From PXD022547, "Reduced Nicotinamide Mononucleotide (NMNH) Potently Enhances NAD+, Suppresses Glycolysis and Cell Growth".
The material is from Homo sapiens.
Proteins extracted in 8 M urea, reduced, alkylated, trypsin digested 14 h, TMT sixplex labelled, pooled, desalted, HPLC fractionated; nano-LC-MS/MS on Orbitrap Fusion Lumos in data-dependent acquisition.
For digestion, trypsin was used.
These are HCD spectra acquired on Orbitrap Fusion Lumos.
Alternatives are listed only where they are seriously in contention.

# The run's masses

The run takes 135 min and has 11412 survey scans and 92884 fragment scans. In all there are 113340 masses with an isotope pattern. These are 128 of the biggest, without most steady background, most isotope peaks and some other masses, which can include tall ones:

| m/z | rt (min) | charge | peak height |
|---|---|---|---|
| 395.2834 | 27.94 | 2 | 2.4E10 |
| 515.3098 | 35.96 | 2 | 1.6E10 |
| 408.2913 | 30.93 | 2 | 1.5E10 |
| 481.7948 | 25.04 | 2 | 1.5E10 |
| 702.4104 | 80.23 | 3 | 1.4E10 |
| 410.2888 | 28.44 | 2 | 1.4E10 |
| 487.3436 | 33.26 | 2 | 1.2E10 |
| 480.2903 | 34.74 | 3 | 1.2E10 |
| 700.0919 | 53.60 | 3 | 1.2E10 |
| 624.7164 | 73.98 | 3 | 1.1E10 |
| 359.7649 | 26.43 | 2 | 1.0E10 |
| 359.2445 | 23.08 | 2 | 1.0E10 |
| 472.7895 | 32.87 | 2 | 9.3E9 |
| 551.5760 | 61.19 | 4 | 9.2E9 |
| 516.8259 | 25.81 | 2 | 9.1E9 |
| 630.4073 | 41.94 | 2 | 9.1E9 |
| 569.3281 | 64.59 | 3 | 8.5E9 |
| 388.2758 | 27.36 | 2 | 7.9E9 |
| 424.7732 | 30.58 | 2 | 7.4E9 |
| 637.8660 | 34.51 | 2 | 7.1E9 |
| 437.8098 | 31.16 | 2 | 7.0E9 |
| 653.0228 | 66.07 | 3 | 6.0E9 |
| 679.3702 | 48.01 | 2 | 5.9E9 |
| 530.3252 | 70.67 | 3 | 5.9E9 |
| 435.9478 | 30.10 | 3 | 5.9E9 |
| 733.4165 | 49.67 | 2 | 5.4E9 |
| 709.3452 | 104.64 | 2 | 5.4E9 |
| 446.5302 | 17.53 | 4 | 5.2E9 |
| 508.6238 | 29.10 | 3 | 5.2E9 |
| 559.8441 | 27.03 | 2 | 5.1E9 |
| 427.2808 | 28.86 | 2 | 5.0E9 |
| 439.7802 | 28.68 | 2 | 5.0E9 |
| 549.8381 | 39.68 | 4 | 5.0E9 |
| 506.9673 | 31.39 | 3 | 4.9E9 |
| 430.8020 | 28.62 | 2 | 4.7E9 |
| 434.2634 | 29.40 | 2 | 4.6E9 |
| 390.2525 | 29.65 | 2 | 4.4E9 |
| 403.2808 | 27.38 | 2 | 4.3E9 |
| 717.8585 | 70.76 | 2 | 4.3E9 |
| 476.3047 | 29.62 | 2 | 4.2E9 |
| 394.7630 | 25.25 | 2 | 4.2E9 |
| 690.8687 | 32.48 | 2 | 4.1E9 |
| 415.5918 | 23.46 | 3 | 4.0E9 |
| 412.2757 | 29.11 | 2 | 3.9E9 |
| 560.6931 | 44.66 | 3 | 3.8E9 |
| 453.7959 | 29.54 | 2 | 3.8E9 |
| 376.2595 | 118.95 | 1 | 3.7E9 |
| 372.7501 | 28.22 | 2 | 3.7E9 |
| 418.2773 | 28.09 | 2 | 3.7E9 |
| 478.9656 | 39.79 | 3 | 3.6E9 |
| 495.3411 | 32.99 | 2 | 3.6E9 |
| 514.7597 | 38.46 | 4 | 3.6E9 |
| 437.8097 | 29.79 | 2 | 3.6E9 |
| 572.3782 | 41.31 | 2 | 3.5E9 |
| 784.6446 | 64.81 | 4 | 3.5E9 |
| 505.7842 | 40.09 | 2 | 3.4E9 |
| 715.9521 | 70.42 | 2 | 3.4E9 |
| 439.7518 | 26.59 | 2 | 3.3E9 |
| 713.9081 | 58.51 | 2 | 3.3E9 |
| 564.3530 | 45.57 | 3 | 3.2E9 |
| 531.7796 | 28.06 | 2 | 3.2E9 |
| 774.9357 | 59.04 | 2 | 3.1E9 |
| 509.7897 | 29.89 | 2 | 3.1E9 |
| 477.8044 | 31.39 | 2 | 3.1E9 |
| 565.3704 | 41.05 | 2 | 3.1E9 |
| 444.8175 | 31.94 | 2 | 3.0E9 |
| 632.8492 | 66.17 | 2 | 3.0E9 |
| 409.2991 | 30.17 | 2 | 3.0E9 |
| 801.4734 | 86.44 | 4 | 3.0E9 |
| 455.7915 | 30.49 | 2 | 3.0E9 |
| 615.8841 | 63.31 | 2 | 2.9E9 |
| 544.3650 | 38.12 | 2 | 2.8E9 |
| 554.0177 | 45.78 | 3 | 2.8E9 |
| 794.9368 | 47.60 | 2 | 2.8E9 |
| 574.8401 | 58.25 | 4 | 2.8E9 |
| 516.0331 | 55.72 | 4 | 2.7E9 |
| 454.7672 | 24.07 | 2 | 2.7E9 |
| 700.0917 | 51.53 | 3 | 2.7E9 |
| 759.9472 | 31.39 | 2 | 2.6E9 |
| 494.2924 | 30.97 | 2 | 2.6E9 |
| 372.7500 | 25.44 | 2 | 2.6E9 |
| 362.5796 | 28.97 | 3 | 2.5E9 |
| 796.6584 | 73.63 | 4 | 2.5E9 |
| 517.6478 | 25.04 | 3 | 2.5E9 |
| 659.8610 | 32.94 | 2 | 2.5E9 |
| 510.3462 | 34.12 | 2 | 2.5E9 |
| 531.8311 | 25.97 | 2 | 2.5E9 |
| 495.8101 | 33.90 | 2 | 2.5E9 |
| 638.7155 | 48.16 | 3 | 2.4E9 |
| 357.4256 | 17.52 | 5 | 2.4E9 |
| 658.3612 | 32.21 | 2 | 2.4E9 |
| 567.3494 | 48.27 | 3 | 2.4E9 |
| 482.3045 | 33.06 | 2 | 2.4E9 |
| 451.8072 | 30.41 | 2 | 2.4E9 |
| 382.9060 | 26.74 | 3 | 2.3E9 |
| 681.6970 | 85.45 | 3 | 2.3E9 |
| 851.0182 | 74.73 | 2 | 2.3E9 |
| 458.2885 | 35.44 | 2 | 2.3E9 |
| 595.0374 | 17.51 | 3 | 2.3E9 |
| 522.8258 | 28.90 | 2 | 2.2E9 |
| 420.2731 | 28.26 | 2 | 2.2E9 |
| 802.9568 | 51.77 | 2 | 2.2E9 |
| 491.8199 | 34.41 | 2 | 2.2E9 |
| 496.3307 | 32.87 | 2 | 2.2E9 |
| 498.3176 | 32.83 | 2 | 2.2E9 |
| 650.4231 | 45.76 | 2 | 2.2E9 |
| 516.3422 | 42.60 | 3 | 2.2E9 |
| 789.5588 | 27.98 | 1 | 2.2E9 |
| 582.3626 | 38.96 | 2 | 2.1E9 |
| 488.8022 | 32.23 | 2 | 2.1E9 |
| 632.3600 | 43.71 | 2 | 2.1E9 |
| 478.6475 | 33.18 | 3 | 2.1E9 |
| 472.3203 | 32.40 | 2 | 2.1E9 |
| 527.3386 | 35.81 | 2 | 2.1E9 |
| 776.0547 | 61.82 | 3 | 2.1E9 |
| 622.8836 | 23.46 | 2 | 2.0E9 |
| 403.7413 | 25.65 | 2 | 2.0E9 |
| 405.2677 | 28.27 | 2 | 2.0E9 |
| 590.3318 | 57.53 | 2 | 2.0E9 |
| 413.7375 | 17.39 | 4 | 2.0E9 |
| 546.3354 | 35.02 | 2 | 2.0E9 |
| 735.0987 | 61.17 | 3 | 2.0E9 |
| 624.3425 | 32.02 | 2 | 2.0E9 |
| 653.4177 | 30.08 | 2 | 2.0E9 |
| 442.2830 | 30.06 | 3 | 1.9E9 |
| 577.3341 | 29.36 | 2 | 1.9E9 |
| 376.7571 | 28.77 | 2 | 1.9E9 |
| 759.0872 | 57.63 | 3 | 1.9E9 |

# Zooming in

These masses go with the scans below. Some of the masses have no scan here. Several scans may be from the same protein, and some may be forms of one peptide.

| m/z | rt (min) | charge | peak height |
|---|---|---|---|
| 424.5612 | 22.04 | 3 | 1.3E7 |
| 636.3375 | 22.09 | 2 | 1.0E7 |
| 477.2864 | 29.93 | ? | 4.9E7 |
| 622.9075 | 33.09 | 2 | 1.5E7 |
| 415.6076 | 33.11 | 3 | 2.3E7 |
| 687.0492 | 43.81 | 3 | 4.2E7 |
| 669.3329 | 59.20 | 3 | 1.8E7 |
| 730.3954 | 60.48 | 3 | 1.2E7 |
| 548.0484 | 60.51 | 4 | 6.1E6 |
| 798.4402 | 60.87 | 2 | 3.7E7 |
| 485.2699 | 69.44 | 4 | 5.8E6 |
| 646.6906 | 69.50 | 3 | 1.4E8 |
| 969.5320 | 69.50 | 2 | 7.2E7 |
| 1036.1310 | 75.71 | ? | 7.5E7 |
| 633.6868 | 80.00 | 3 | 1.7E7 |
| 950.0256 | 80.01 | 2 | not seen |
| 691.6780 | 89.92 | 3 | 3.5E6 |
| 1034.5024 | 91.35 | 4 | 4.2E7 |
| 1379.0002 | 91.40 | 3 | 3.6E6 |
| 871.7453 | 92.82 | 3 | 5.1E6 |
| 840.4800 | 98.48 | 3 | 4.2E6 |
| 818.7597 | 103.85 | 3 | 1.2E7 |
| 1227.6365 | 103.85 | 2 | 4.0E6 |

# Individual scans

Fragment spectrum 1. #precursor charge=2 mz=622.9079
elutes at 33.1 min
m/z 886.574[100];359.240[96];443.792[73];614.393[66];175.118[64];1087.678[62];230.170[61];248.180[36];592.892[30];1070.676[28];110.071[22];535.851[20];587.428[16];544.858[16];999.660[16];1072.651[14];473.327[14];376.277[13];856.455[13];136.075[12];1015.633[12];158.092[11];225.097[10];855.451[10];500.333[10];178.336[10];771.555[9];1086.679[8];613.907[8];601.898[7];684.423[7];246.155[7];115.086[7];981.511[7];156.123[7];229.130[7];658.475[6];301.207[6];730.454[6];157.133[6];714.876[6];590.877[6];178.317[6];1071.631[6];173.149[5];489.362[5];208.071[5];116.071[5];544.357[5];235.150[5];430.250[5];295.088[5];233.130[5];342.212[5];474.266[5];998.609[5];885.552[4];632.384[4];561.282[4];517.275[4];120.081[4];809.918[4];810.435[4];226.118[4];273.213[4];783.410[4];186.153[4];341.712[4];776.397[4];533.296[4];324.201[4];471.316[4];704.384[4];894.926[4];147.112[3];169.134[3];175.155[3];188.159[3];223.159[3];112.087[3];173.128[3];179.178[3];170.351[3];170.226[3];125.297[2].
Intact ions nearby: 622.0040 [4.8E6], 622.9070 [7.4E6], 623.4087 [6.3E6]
Match: [TMT6plex]-K[TMT6plex]ALDLAR
Posterior probability: 50%
Other contenders: [TMT6plex]-K[TMT6plex]ALDIAR (50%)
Mass alone cannot separate the I and L versions.
Fragment assignments (top candidate):
175.118 y1
246.155 y2
359.240 y3
474.266 y4
587.428 b1
771.555 b3
886.574 b4
443.792 b4^2
999.660 b5
500.333 b5^2
535.851 b6^2
158.092 y1-NH3
229.130 y2-NH3
342.212 y3-NH3
613.907 prec-H2O^2
614.393 prec-NH3^2
112.087 immonium R-NH3
230.170 tag ion

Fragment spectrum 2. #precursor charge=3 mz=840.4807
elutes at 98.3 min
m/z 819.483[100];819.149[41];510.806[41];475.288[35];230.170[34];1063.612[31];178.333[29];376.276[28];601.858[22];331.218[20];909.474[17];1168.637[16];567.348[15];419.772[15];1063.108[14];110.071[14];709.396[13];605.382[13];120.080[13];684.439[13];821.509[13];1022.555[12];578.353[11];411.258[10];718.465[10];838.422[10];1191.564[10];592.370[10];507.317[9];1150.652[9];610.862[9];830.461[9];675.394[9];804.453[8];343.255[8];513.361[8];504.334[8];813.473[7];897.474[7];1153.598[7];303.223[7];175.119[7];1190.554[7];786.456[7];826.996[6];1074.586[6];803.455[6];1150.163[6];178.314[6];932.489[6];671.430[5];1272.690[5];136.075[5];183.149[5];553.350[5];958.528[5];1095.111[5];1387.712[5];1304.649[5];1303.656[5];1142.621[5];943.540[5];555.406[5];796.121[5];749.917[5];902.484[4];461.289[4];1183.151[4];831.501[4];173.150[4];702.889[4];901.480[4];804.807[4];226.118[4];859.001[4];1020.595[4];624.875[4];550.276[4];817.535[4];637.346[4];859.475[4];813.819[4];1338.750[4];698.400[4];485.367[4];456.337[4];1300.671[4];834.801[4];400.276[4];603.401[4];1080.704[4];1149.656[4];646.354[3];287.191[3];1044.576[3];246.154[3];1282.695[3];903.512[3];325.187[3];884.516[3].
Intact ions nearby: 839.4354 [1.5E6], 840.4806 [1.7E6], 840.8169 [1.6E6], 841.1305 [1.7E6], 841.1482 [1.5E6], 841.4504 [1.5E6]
Match: no reliable match
Seems to contain ions of: [TMT6plex]-LGGTIDDC[Carbamidomethyl]ELVEGLVLTQK[TMT6plex], 3+, precursor 840.13. Ions: y1 376.276, b2 400.276, y2 504.334, y3 605.382, b5 671.430, y4 718.465, b6 786.456, y5 817.535, b7 901.480, b9 1190.554

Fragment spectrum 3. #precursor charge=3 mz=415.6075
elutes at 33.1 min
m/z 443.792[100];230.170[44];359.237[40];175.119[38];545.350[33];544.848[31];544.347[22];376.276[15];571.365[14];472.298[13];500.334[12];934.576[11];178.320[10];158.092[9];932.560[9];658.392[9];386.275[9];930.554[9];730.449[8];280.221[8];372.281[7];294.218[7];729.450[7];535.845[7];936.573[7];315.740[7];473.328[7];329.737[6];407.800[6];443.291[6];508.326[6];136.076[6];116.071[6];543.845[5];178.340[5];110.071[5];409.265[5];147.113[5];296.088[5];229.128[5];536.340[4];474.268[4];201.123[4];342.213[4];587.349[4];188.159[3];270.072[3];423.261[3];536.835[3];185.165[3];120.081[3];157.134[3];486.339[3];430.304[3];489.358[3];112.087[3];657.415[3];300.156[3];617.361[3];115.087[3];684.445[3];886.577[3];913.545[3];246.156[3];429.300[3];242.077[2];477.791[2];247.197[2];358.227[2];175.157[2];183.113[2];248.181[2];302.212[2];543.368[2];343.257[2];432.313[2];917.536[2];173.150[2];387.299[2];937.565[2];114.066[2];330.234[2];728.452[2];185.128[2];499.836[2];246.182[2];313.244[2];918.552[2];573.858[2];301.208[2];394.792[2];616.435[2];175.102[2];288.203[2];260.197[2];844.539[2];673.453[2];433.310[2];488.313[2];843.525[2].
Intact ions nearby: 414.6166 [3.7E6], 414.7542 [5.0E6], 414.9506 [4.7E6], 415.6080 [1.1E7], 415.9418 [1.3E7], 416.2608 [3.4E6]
Match: [TMT6plex]-K[TMT6plex]ALDLAR
Posterior probability: 50%
Other contenders: [TMT6plex]-K[TMT6plex]ALDIAR (50%)
Mass alone cannot separate the I and L versions.
Fragment assignments (top candidate):
175.119 y1
246.156 y2
359.237 y3
474.268 y4
587.349 y5
658.392 y6
294.218 b1^2
329.737 b2^2
386.275 b3^2
886.577 b4
443.792 b4^2
500.334 b5^2
158.092 y1-NH3
229.128 y2-NH3
342.213 y3-NH3
300.156 ALD internal
112.087 immonium R-NH3
230.170 tag ion

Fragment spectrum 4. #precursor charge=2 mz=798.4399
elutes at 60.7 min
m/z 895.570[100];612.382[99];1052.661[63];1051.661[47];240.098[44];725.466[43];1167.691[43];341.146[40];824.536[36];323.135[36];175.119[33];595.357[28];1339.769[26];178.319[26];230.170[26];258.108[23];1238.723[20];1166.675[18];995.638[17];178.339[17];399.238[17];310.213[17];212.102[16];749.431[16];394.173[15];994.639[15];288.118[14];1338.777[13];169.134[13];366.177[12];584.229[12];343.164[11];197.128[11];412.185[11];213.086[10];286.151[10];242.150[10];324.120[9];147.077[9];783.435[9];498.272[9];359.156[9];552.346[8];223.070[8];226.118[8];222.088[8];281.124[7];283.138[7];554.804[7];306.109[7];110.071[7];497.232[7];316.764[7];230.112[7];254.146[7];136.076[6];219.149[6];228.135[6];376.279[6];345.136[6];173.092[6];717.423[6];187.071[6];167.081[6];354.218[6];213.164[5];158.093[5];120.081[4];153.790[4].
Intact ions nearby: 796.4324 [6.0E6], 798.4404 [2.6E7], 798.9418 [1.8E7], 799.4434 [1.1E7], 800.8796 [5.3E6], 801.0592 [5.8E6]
Match: unidentified

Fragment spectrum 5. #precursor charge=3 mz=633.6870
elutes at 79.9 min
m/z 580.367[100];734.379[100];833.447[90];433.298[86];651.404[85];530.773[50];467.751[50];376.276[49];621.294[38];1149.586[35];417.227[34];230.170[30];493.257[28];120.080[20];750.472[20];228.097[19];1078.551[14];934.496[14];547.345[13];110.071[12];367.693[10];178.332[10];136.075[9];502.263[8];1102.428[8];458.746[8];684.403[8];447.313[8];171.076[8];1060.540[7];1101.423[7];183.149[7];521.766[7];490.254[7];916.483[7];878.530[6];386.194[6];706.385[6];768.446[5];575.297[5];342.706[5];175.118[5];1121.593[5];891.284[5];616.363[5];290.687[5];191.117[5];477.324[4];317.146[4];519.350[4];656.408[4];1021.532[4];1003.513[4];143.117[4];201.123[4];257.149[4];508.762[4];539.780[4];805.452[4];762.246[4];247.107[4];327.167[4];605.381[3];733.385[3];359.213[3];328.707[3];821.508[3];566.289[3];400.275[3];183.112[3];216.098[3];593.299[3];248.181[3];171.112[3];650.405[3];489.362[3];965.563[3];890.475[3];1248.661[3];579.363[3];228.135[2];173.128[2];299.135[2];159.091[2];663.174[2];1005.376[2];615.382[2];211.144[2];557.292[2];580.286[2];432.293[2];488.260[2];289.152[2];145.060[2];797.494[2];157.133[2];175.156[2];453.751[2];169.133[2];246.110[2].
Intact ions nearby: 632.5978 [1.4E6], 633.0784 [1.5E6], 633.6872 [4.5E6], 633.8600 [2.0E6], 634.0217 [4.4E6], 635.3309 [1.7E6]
Match: [TMT6plex]-EMMLVTSGAVAFGK[TMT6plex]
Posterior probability: 99%
Fragment assignments:
376.276 y1
433.298 y2
580.367 y3
290.687 y3^2
651.404 y4
750.472 y5
821.508 y6
878.530 y7
965.563 y8
359.213 b1
490.254 b2
621.294 b3
734.379 b4
833.447 b5
934.496 b6
1021.532 b7
1078.551 b8
1149.586 b9
1248.661 b10
916.483 b6-H2O
1003.513 b7-H2O
1060.540 b8-H2O
593.299 a3
706.385 a4
805.452 a5
1121.593 a9
143.117 AV-CO internal
145.060 SG internal
171.112 AV internal
173.128 VT-CO internal
183.112 VT-H2O internal
201.123 VT internal
216.098 SGA internal
228.097 TSG-H2O internal
228.135 GAV internal
246.110 TSG internal
317.146 TSGA internal
120.080 immonium F
230.170 tag ion

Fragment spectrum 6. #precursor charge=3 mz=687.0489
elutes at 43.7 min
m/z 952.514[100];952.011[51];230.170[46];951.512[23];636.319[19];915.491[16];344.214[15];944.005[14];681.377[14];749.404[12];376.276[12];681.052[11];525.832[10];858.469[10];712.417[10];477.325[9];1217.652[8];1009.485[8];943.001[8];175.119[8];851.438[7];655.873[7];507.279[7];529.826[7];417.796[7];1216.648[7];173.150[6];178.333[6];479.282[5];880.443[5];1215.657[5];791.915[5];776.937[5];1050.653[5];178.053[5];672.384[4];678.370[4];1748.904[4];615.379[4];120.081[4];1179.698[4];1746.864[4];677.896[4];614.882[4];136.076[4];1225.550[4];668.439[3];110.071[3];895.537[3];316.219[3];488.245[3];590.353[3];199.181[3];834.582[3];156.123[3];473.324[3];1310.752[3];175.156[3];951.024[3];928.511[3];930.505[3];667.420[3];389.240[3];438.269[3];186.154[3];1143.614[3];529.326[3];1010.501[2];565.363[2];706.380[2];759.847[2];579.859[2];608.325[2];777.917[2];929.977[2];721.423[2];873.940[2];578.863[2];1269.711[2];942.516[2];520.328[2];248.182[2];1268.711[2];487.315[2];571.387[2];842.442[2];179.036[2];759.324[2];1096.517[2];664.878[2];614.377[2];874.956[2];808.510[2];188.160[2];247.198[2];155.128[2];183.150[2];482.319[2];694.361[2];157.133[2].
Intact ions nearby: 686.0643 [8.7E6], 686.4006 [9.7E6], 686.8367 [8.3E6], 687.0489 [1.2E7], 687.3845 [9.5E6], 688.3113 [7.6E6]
Match: [TMT6plex]-NYELMESEK[TMT6plex]TK[TMT6plex]
Posterior probability: 99%
Fragment assignments:
376.276 y1
477.325 y2
834.582 y3
417.796 y3^2
482.319 y4^2
1050.653 y5
525.832 y5^2
1179.698 y6
590.353 y6^2
1310.752 y7
655.873 y7^2
712.417 y8^2
776.937 y9^2
858.469 y10^2
344.214 b1
507.279 b2
636.319 b3
749.404 b4
880.443 b5
1009.485 b6
1096.517 b7
791.915 b9^2
842.442 b10^2
316.219 a1
479.282 a2
608.325 a3
681.052 prec-H2O^3
681.377 prec-NH3^3
136.076 immonium Y
230.170 tag ion

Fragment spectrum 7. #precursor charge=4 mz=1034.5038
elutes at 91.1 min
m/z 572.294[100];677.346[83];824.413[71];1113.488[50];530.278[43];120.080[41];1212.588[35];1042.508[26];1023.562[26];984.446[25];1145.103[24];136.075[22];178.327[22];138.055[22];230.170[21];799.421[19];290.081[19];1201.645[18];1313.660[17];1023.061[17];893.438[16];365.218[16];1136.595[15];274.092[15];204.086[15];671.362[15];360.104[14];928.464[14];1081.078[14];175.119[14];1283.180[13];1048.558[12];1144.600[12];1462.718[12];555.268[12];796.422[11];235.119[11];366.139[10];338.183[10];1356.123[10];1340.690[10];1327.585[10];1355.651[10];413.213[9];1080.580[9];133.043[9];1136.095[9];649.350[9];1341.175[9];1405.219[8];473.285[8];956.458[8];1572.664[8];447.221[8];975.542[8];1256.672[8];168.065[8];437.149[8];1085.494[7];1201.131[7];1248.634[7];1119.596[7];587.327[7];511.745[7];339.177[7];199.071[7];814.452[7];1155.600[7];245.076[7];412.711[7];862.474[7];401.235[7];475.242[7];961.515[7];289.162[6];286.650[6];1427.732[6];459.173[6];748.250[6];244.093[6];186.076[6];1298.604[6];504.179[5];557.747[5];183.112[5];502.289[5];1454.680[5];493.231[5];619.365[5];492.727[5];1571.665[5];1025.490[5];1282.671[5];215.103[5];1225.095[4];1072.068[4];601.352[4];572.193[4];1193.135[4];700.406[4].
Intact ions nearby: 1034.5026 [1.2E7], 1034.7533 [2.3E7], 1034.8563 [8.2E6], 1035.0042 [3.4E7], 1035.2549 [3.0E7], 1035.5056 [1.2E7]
Match: [TMT6plex]-GNEFFC[Carbamidomethyl]EVDEDYIQDK[TMT6plex]FNLTGLNEQVPHYR
Posterior probability: 99%
Fragment assignments:
175.119 y1
338.183 y2
475.242 y3
572.294 y4
286.650 y4^2
671.362 y5
799.421 y6
928.464 y7
1042.508 y8
1155.600 y9
1313.660 y11
1023.061 y15^2
1080.580 y16^2
1144.600 y17^2
1282.671 y19^2
401.235 b2
530.278 b3
677.346 b4
824.413 b5
984.446 b6
1113.488 b7
1327.585 b9
1571.665 b11
555.268 y4-NH3
1072.068 y16-NH3^2
1136.095 y17-NH3^2
649.350 a4
796.422 a5
1085.494 a7
215.103 VD internal
235.119 PH internal
244.093 NE internal
245.076 DE internal
290.081 C[Carbamidomethyl]E internal
360.104 DED internal
437.149 FC[Carbamidomethyl]E internal
459.173 VDED internal
504.179 C[Carbamidomethyl]EVD internal
601.352 QDK[TMT6plex] internal
120.080 immonium F
133.043 immonium C(cam)
136.075 immonium Y
230.170 tag ion
1023.562 y15^2 isotope
1081.078 y16^2 isotope
1136.595 y17-NH3^2 isotope
1145.103 y17^2 isotope
1283.180 y19^2 isotope
1572.664 b11 isotope

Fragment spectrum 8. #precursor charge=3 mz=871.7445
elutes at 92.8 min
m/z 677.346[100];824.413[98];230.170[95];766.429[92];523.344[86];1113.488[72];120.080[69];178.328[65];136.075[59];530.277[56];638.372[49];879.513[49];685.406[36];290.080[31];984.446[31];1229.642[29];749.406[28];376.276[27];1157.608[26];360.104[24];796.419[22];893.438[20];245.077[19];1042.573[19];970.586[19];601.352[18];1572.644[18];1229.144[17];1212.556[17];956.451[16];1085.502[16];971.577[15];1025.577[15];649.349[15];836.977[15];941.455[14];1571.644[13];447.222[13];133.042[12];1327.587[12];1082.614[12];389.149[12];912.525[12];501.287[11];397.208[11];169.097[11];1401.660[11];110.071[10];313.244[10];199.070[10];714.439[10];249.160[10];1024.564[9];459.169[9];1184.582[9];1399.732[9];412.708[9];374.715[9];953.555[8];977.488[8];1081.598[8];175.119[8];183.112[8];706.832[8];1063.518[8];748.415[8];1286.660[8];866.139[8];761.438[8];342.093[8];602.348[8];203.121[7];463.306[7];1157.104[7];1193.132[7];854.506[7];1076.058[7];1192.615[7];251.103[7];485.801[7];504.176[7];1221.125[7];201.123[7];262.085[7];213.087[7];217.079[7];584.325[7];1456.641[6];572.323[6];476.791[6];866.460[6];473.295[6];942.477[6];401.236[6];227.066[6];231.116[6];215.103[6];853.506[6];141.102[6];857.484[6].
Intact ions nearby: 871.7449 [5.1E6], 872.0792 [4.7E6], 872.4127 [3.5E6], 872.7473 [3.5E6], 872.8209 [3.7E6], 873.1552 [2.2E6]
Relative to scan 7, this peptide measures about 1521.77 Da lighter. Recurring here: scan 7's b2, b3, b4, b5, b6, b7, b9 and b11.
Match: [TMT6plex]-GNEFFC[Carbamidomethyl]EVDEDYIQDK[TMT6plex]F
Posterior probability: 99%
Fragment assignments:
523.344 y2
638.372 y3
766.429 y4
879.513 y5
1042.573 y6
1157.608 y7
401.236 b2
530.277 b3
677.346 b4
824.413 b5
984.446 b6
1113.488 b7
1212.556 b8
1327.587 b9
1571.644 b11
748.415 y4-H2O
749.406 y4-NH3
374.715 y4-H2O^2
1024.564 y6-H2O
649.349 a4
796.419 a5
956.451 a6
215.103 VD internal
227.066 DE-H2O internal
245.077 DE internal
262.085 C[Carbamidomethyl]E-CO internal
290.080 C[Carbamidomethyl]E internal
342.093 DED-H2O internal
360.104 DED internal
389.149 C[Carbamidomethyl]EV internal
459.169 VDED internal
473.295 DK[TMT6plex] internal
504.176 C[Carbamidomethyl]EVD internal
601.352 QDK[TMT6plex] internal
714.439 IQDK[TMT6plex] internal
120.080 immonium F
133.042 immonium C(cam)
136.075 immonium Y
230.170 tag ion
1572.644 b11 isotope

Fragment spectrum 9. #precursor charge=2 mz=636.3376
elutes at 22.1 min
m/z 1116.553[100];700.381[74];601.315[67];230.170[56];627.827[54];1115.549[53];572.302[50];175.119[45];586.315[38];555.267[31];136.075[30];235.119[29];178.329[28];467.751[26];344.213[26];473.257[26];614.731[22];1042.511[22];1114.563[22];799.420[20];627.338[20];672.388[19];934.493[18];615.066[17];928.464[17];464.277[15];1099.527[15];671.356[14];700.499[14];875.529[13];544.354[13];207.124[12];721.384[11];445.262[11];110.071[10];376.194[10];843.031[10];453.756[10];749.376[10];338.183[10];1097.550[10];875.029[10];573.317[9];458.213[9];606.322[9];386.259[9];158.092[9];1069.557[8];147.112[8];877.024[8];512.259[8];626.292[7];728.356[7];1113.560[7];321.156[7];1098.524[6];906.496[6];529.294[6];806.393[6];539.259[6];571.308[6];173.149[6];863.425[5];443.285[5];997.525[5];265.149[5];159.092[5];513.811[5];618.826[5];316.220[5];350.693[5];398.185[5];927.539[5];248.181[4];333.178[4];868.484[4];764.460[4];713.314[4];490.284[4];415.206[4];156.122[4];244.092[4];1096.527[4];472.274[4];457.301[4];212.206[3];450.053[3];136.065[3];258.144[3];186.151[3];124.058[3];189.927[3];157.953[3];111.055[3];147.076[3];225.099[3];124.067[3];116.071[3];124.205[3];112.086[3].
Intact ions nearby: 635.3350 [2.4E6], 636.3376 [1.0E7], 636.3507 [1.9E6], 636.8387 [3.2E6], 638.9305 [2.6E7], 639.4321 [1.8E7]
Compared with scan 7, the neutral mass is about 2863.33 Da lighter. Recurring here: that scan's y1, y2, y5, y6 and y7.
Match: [TMT6plex]-NEQVPHYR
Posterior probability: 98%
Fragment assignments:
175.119 y1
338.183 y2
671.356 y5
799.420 y6
928.464 y7
344.213 b1
473.257 b2
601.315 b3
700.381 b4
934.493 b6
467.751 b6^2
1097.550 b7
158.092 y1-NH3
321.156 y2-NH3
458.213 y3-NH3
555.267 y4-NH3
316.220 a1
445.262 a2
573.317 a3
672.388 a4
906.496 a6
1069.557 a7
627.338 prec-H2O^2
627.827 prec-NH3^2
207.124 PH-CO internal
235.119 PH internal
398.185 PHY internal
110.071 immonium H
112.086 immonium R-NH3
136.075 immonium Y
230.170 tag ion

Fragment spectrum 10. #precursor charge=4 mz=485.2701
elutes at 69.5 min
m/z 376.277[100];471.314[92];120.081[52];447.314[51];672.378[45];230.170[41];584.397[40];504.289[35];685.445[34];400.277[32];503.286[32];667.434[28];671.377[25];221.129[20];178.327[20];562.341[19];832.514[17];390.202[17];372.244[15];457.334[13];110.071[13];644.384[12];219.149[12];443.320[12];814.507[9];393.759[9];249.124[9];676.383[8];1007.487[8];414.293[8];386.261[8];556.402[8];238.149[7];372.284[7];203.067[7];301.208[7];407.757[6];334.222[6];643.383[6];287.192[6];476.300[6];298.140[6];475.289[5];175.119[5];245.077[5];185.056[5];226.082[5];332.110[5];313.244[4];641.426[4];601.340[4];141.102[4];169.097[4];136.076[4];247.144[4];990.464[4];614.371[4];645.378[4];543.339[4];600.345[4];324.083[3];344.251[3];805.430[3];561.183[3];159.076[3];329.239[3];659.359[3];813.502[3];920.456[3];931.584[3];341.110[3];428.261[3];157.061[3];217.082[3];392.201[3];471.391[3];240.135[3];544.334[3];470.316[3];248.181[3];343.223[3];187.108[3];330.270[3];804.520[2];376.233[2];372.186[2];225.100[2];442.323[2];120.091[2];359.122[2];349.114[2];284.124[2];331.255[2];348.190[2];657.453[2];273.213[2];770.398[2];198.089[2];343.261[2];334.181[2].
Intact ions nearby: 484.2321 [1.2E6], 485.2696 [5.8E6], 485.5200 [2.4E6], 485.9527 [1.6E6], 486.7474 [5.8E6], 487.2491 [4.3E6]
Match: [TMT6plex]-GLAITFVSDENDAK[TMT6plex]
Posterior probability: 99%
Fragment assignments:
376.277 y1
447.314 y2
562.341 y3
676.383 y4
805.430 y5
920.456 y6
1007.487 y7
287.192 b1
400.277 b2
471.314 b3
584.397 b4
685.445 b5
832.514 b6
931.584 b7
544.334 y3-H2O
659.359 y4-NH3
990.464 y7-NH3
667.434 b5-H2O
814.507 b6-H2O
372.284 a2
443.320 a3
556.402 a4
657.453 a5
804.520 a6
169.097 VS-H2O internal
185.056 SD-H2O internal
187.108 VS internal
203.067 SD internal
217.082 DE-CO internal
219.149 FV-CO internal
221.129 TF-CO internal
245.077 DE internal
247.144 FV internal
249.124 TF internal
332.110 SDE internal
341.110 DEN-H2O internal
348.190 TFV internal
359.122 DEN internal
120.081 immonium F
230.170 tag ion

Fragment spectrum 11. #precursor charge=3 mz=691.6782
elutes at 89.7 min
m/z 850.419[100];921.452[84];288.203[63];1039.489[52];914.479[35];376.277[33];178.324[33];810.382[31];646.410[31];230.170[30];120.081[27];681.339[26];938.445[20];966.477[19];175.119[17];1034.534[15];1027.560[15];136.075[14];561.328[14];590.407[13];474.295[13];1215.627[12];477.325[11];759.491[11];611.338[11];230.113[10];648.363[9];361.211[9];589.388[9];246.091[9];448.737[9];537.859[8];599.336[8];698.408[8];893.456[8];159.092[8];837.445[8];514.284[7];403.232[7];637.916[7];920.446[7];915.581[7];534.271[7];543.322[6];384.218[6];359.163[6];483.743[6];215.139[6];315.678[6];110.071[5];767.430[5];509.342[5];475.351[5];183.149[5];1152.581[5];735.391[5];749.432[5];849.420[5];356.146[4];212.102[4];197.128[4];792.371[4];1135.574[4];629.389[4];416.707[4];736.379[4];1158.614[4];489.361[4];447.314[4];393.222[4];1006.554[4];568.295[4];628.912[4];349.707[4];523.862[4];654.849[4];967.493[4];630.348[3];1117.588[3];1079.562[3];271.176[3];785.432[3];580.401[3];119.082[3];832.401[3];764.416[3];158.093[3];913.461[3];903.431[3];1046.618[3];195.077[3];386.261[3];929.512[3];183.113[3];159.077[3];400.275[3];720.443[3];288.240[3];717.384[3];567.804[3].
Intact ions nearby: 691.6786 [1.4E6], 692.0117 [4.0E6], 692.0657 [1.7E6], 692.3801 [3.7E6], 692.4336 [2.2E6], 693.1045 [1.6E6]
Match: [TMT6plex]-MLSSSDAITQEFMDLR
Posterior probability: 99%
Fragment assignments:
175.119 y1
288.203 y2
403.232 y3
534.271 y4
681.339 y5
810.382 y6
938.445 y7
1039.489 y8
1152.581 y9
361.211 b1
474.295 b2
561.328 b3
648.363 b4
735.391 b5
850.419 b6
921.452 b7
1034.534 b8
158.093 y1-NH3
271.176 y2-NH3
792.371 y6-H2O
543.322 b3-H2O
630.348 b4-H2O
717.384 b5-H2O
832.401 b6-H2O
893.456 a7
197.128 IT-H2O internal
212.102 TQ-H2O internal
215.139 IT internal
230.113 TQ internal
120.081 immonium F
230.170 tag ion

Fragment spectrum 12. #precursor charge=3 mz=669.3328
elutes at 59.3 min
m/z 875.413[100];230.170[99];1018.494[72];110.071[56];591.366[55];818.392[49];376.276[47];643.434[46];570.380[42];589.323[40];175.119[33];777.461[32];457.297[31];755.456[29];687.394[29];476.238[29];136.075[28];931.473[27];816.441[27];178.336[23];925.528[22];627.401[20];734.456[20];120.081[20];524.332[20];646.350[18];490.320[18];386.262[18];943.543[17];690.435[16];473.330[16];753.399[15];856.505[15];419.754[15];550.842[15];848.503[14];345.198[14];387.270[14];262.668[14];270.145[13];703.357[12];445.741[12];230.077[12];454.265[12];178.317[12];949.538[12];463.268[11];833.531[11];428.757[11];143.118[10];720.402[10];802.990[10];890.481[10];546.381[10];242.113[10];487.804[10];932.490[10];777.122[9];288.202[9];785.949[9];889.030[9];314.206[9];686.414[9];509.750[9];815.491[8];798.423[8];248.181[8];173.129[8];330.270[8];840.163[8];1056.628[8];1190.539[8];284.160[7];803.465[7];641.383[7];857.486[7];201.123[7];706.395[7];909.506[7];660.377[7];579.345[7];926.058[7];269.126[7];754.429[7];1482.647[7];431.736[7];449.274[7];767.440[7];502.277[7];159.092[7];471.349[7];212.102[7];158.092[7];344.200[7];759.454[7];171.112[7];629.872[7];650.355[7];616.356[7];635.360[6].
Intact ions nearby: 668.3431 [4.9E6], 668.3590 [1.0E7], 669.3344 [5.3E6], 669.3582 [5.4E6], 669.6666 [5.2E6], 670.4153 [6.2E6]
Match: [TMT6plex]-DMLGGN[Deamidated]GISDEYHVIR
Posterior probability: 99%
Fragment assignments:
175.119 y1
288.202 y2
387.270 y3
524.332 y4
262.668 y4^2
687.394 y5
344.200 y5^2
816.441 y6
931.473 y7
1018.494 y8
509.750 y8^2
345.198 b1
476.238 b2
589.323 b3
646.350 b4
703.357 b5
818.392 b6
875.413 b7
1190.539 b10
1482.647 b12
158.092 y1-NH3
798.423 y6-H2O
230.077 GGN[Deamidated] internal
110.071 immonium H
136.075 immonium Y
230.170 tag ion

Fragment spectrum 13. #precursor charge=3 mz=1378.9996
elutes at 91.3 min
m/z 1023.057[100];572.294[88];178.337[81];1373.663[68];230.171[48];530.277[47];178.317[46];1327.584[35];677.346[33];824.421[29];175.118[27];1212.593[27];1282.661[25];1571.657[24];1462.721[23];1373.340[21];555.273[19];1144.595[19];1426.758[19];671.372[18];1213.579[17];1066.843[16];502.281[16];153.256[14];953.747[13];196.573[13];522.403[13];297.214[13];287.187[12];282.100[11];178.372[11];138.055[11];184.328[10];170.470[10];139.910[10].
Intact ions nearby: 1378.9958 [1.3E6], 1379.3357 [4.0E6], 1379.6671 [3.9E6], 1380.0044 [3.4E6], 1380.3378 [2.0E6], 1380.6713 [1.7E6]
The same neutral mass as scan 7, in a different charge state and at about the same time. Shared peaks include that scan's b9, b11, y1, y4, y5, y15^2, y17^2 and y19^2.
Match: [TMT6plex]-GNEFFC[Carbamidomethyl]EVDEDYIQDK[TMT6plex]FNLTGLNEQVPHYR
Posterior probability: 90%
Fragment assignments:
175.118 y1
572.294 y4
671.372 y5
1212.593 y10
1426.758 y12
1023.057 y15^2
1144.595 y17^2
1282.661 y19^2
287.187 b1
530.277 b3
677.346 b4
824.421 b5
1327.584 b9
1571.657 b11
555.273 y4-NH3
502.281 a3
1373.340 prec-NH3^3
230.171 tag ion
1373.663 prec-NH3^3 isotope

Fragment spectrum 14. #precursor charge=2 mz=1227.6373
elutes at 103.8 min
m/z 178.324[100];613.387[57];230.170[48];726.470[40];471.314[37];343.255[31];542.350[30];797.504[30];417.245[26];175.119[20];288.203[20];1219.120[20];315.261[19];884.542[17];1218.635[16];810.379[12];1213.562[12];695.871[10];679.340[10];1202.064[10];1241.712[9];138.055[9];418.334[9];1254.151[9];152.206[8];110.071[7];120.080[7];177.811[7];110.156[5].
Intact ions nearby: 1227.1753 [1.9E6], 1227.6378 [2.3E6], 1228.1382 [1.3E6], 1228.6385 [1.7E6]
Match: [TMT6plex]-LQAALASTQQFQQMFDELR
Posterior probability: 99%
Fragment assignments:
175.119 y1
288.203 y2
417.245 y3
679.340 y5
810.379 y6
1213.562 y9
343.255 b1
471.314 b2
542.350 b3
613.387 b4
726.470 b5
797.504 b6
884.542 b7
1241.712 b10
315.261 a1
1218.635 prec-H2O^2
1219.120 prec-NH3^2
120.080 immonium F
230.170 tag ion

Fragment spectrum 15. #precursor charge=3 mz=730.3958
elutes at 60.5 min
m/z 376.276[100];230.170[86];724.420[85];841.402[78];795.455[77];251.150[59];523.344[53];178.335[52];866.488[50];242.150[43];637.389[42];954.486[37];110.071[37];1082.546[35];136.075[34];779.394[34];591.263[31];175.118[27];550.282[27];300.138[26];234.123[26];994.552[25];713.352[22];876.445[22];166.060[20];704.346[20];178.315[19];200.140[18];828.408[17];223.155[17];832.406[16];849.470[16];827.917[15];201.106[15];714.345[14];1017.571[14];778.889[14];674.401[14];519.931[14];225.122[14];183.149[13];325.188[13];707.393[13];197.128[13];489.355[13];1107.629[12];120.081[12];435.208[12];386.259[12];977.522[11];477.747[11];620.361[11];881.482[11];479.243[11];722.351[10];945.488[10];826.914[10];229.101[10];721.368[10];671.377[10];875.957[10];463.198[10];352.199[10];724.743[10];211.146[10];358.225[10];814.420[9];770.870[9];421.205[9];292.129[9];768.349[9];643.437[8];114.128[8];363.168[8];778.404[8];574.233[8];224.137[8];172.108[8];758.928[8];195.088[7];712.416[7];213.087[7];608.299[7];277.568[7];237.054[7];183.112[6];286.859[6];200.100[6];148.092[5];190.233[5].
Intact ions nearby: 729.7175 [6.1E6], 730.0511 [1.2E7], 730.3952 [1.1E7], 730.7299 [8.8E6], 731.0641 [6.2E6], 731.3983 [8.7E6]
Match: IHPMAYQLQLQAASNFK[TMT6plex]
Posterior probability: 99%
Fragment assignments:
376.276 y1
523.344 y2
637.389 y3
724.420 y4
795.455 y5
866.488 y6
994.552 y7
1107.629 y8
251.150 b2
479.243 b4
550.282 b5
841.402 b7
421.205 b7^2
954.486 b8
477.747 b8^2
1082.546 b9
620.361 y3-NH3
707.393 y4-NH3
849.470 y6-NH3
977.522 y7-NH3
223.155 a2
201.106 PM-CO internal
229.101 PM internal
242.150 QL internal
292.129 YQ internal
300.138 PMA internal
363.168 AYQ internal
463.198 PMAY internal
591.263 PMAYQ internal
704.346 PMAYQL internal
110.071 immonium H
120.081 immonium F
136.075 immonium Y
230.170 tag ion

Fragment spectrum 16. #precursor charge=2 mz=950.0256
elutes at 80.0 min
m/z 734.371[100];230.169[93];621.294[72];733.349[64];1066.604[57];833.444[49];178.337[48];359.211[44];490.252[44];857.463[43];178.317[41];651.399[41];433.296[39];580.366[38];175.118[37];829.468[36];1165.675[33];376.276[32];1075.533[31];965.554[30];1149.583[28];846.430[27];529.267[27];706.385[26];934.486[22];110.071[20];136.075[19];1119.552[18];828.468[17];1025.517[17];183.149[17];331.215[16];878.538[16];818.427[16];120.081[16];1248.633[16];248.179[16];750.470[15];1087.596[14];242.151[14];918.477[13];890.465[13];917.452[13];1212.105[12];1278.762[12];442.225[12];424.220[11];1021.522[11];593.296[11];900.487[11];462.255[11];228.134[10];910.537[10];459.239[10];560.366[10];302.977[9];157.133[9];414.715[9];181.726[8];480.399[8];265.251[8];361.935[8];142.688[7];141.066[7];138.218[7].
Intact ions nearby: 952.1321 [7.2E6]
The same neutral mass as scan 5, at another charge and at about the same time. Recurring here: that scan's b9, y1, y2, y3, y4, y5, y7 and y8.
Match: [TMT6plex]-EMMLVTSGAVAFGK[TMT6plex]
Posterior probability: 99%
Fragment assignments:
376.276 y1
433.296 y2
580.366 y3
651.399 y4
750.470 y5
878.538 y7
965.554 y8
1066.604 y9
1165.675 y10
1278.762 y11
359.211 b1
490.252 b2
621.294 b3
734.371 b4
833.444 b5
934.486 b6
1021.522 b7
1149.583 b9
1248.633 b10
331.215 a1
462.255 a2
593.296 a3
706.385 a4
228.134 GAV internal
242.151 AVA internal
120.081 immonium F
230.169 tag ion

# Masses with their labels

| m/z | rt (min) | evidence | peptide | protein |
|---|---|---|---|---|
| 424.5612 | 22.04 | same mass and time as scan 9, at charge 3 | [TMT6plex]-NEQVPHYR | CSNK2B |
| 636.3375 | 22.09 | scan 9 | [TMT6plex]-NEQVPHYR | CSNK2B |
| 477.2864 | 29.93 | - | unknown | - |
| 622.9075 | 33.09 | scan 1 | [TMT6plex]-K[TMT6plex]ALDLAR (I or L uncertain) | GCDH (or a close relative) |
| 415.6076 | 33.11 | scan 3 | [TMT6plex]-K[TMT6plex]ALDLAR (I or L uncertain) | GCDH (or a close relative) |
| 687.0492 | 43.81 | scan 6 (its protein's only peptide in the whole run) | [TMT6plex]-NYELMESEK[TMT6plex]TK[TMT6plex] | ERLIN2 (rests on one peptide) |
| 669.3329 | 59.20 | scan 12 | [TMT6plex]-DMLGGN[Deamidated]GISDEYHVIR | GCDH |
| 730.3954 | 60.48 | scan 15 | IHPMAYQLQLQAASNFK[TMT6plex] | CSNK2B |
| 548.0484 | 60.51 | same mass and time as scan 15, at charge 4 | IHPMAYQLQLQAASNFK[TMT6plex] | CSNK2B |
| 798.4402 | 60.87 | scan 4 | unknown | - |
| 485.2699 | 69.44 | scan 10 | [TMT6plex]-GLAITFVSDENDAK[TMT6plex] | DDX39A (or a close relative) |
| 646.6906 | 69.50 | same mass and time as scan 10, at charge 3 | [TMT6plex]-GLAITFVSDENDAK[TMT6plex] | DDX39A (or a close relative) |
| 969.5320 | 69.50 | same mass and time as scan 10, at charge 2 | [TMT6plex]-GLAITFVSDENDAK[TMT6plex] | DDX39A (or a close relative) |
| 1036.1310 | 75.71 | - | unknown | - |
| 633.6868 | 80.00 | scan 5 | [TMT6plex]-EMMLVTSGAVAFGK[TMT6plex] | ALDH18A1 |
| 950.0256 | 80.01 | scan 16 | [TMT6plex]-EMMLVTSGAVAFGK[TMT6plex] | ALDH18A1 |
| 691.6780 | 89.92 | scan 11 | [TMT6plex]-MLSSSDAITQEFMDLR | MACF1 |
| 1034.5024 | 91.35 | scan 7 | [TMT6plex]-GNEFFC[Carbamidomethyl]EVDEDYIQDK[TMT6plex]FNLTGLNEQVPHYR | CSNK2B |
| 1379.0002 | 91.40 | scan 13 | [TMT6plex]-GNEFFC[Carbamidomethyl]EVDEDYIQDK[TMT6plex]FNLTGLNEQVPHYR | CSNK2B |
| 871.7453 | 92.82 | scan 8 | [TMT6plex]-GNEFFC[Carbamidomethyl]EVDEDYIQDK[TMT6plex]F | CSNK2B |
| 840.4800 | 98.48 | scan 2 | unknown | - |
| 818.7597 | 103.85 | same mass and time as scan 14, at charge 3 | [TMT6plex]-LQAALASTQQFQQMFDELR | MACF1 |
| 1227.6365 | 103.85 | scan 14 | [TMT6plex]-LQAALASTQQFQQMFDELR | MACF1 |

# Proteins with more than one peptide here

- Scans 1, 3 and 12: 2 peptides of Glutaryl-CoA dehydrogenase, mitochondrial (GCDH, Q92947). These scans cover residues 377-383 and 387-402 of its 438 residues. 1 of the peptides could also come from a close relative.
- Scans 7, 8, 9, 13 and 15: 4 peptides of Casein kinase II subunit beta (CSNK2B, P67870). These scans cover residues 18-47 and 192-208 of its 215 residues.
- Scans 11 and 14: 2 peptides of Microtubule-actin cross-linking factor 1, isoforms 1/2/3/4/5 (MACF1, Q9UPN3). These scans cover residues 1374-1389 and 4793-4811 of its 7388 residues.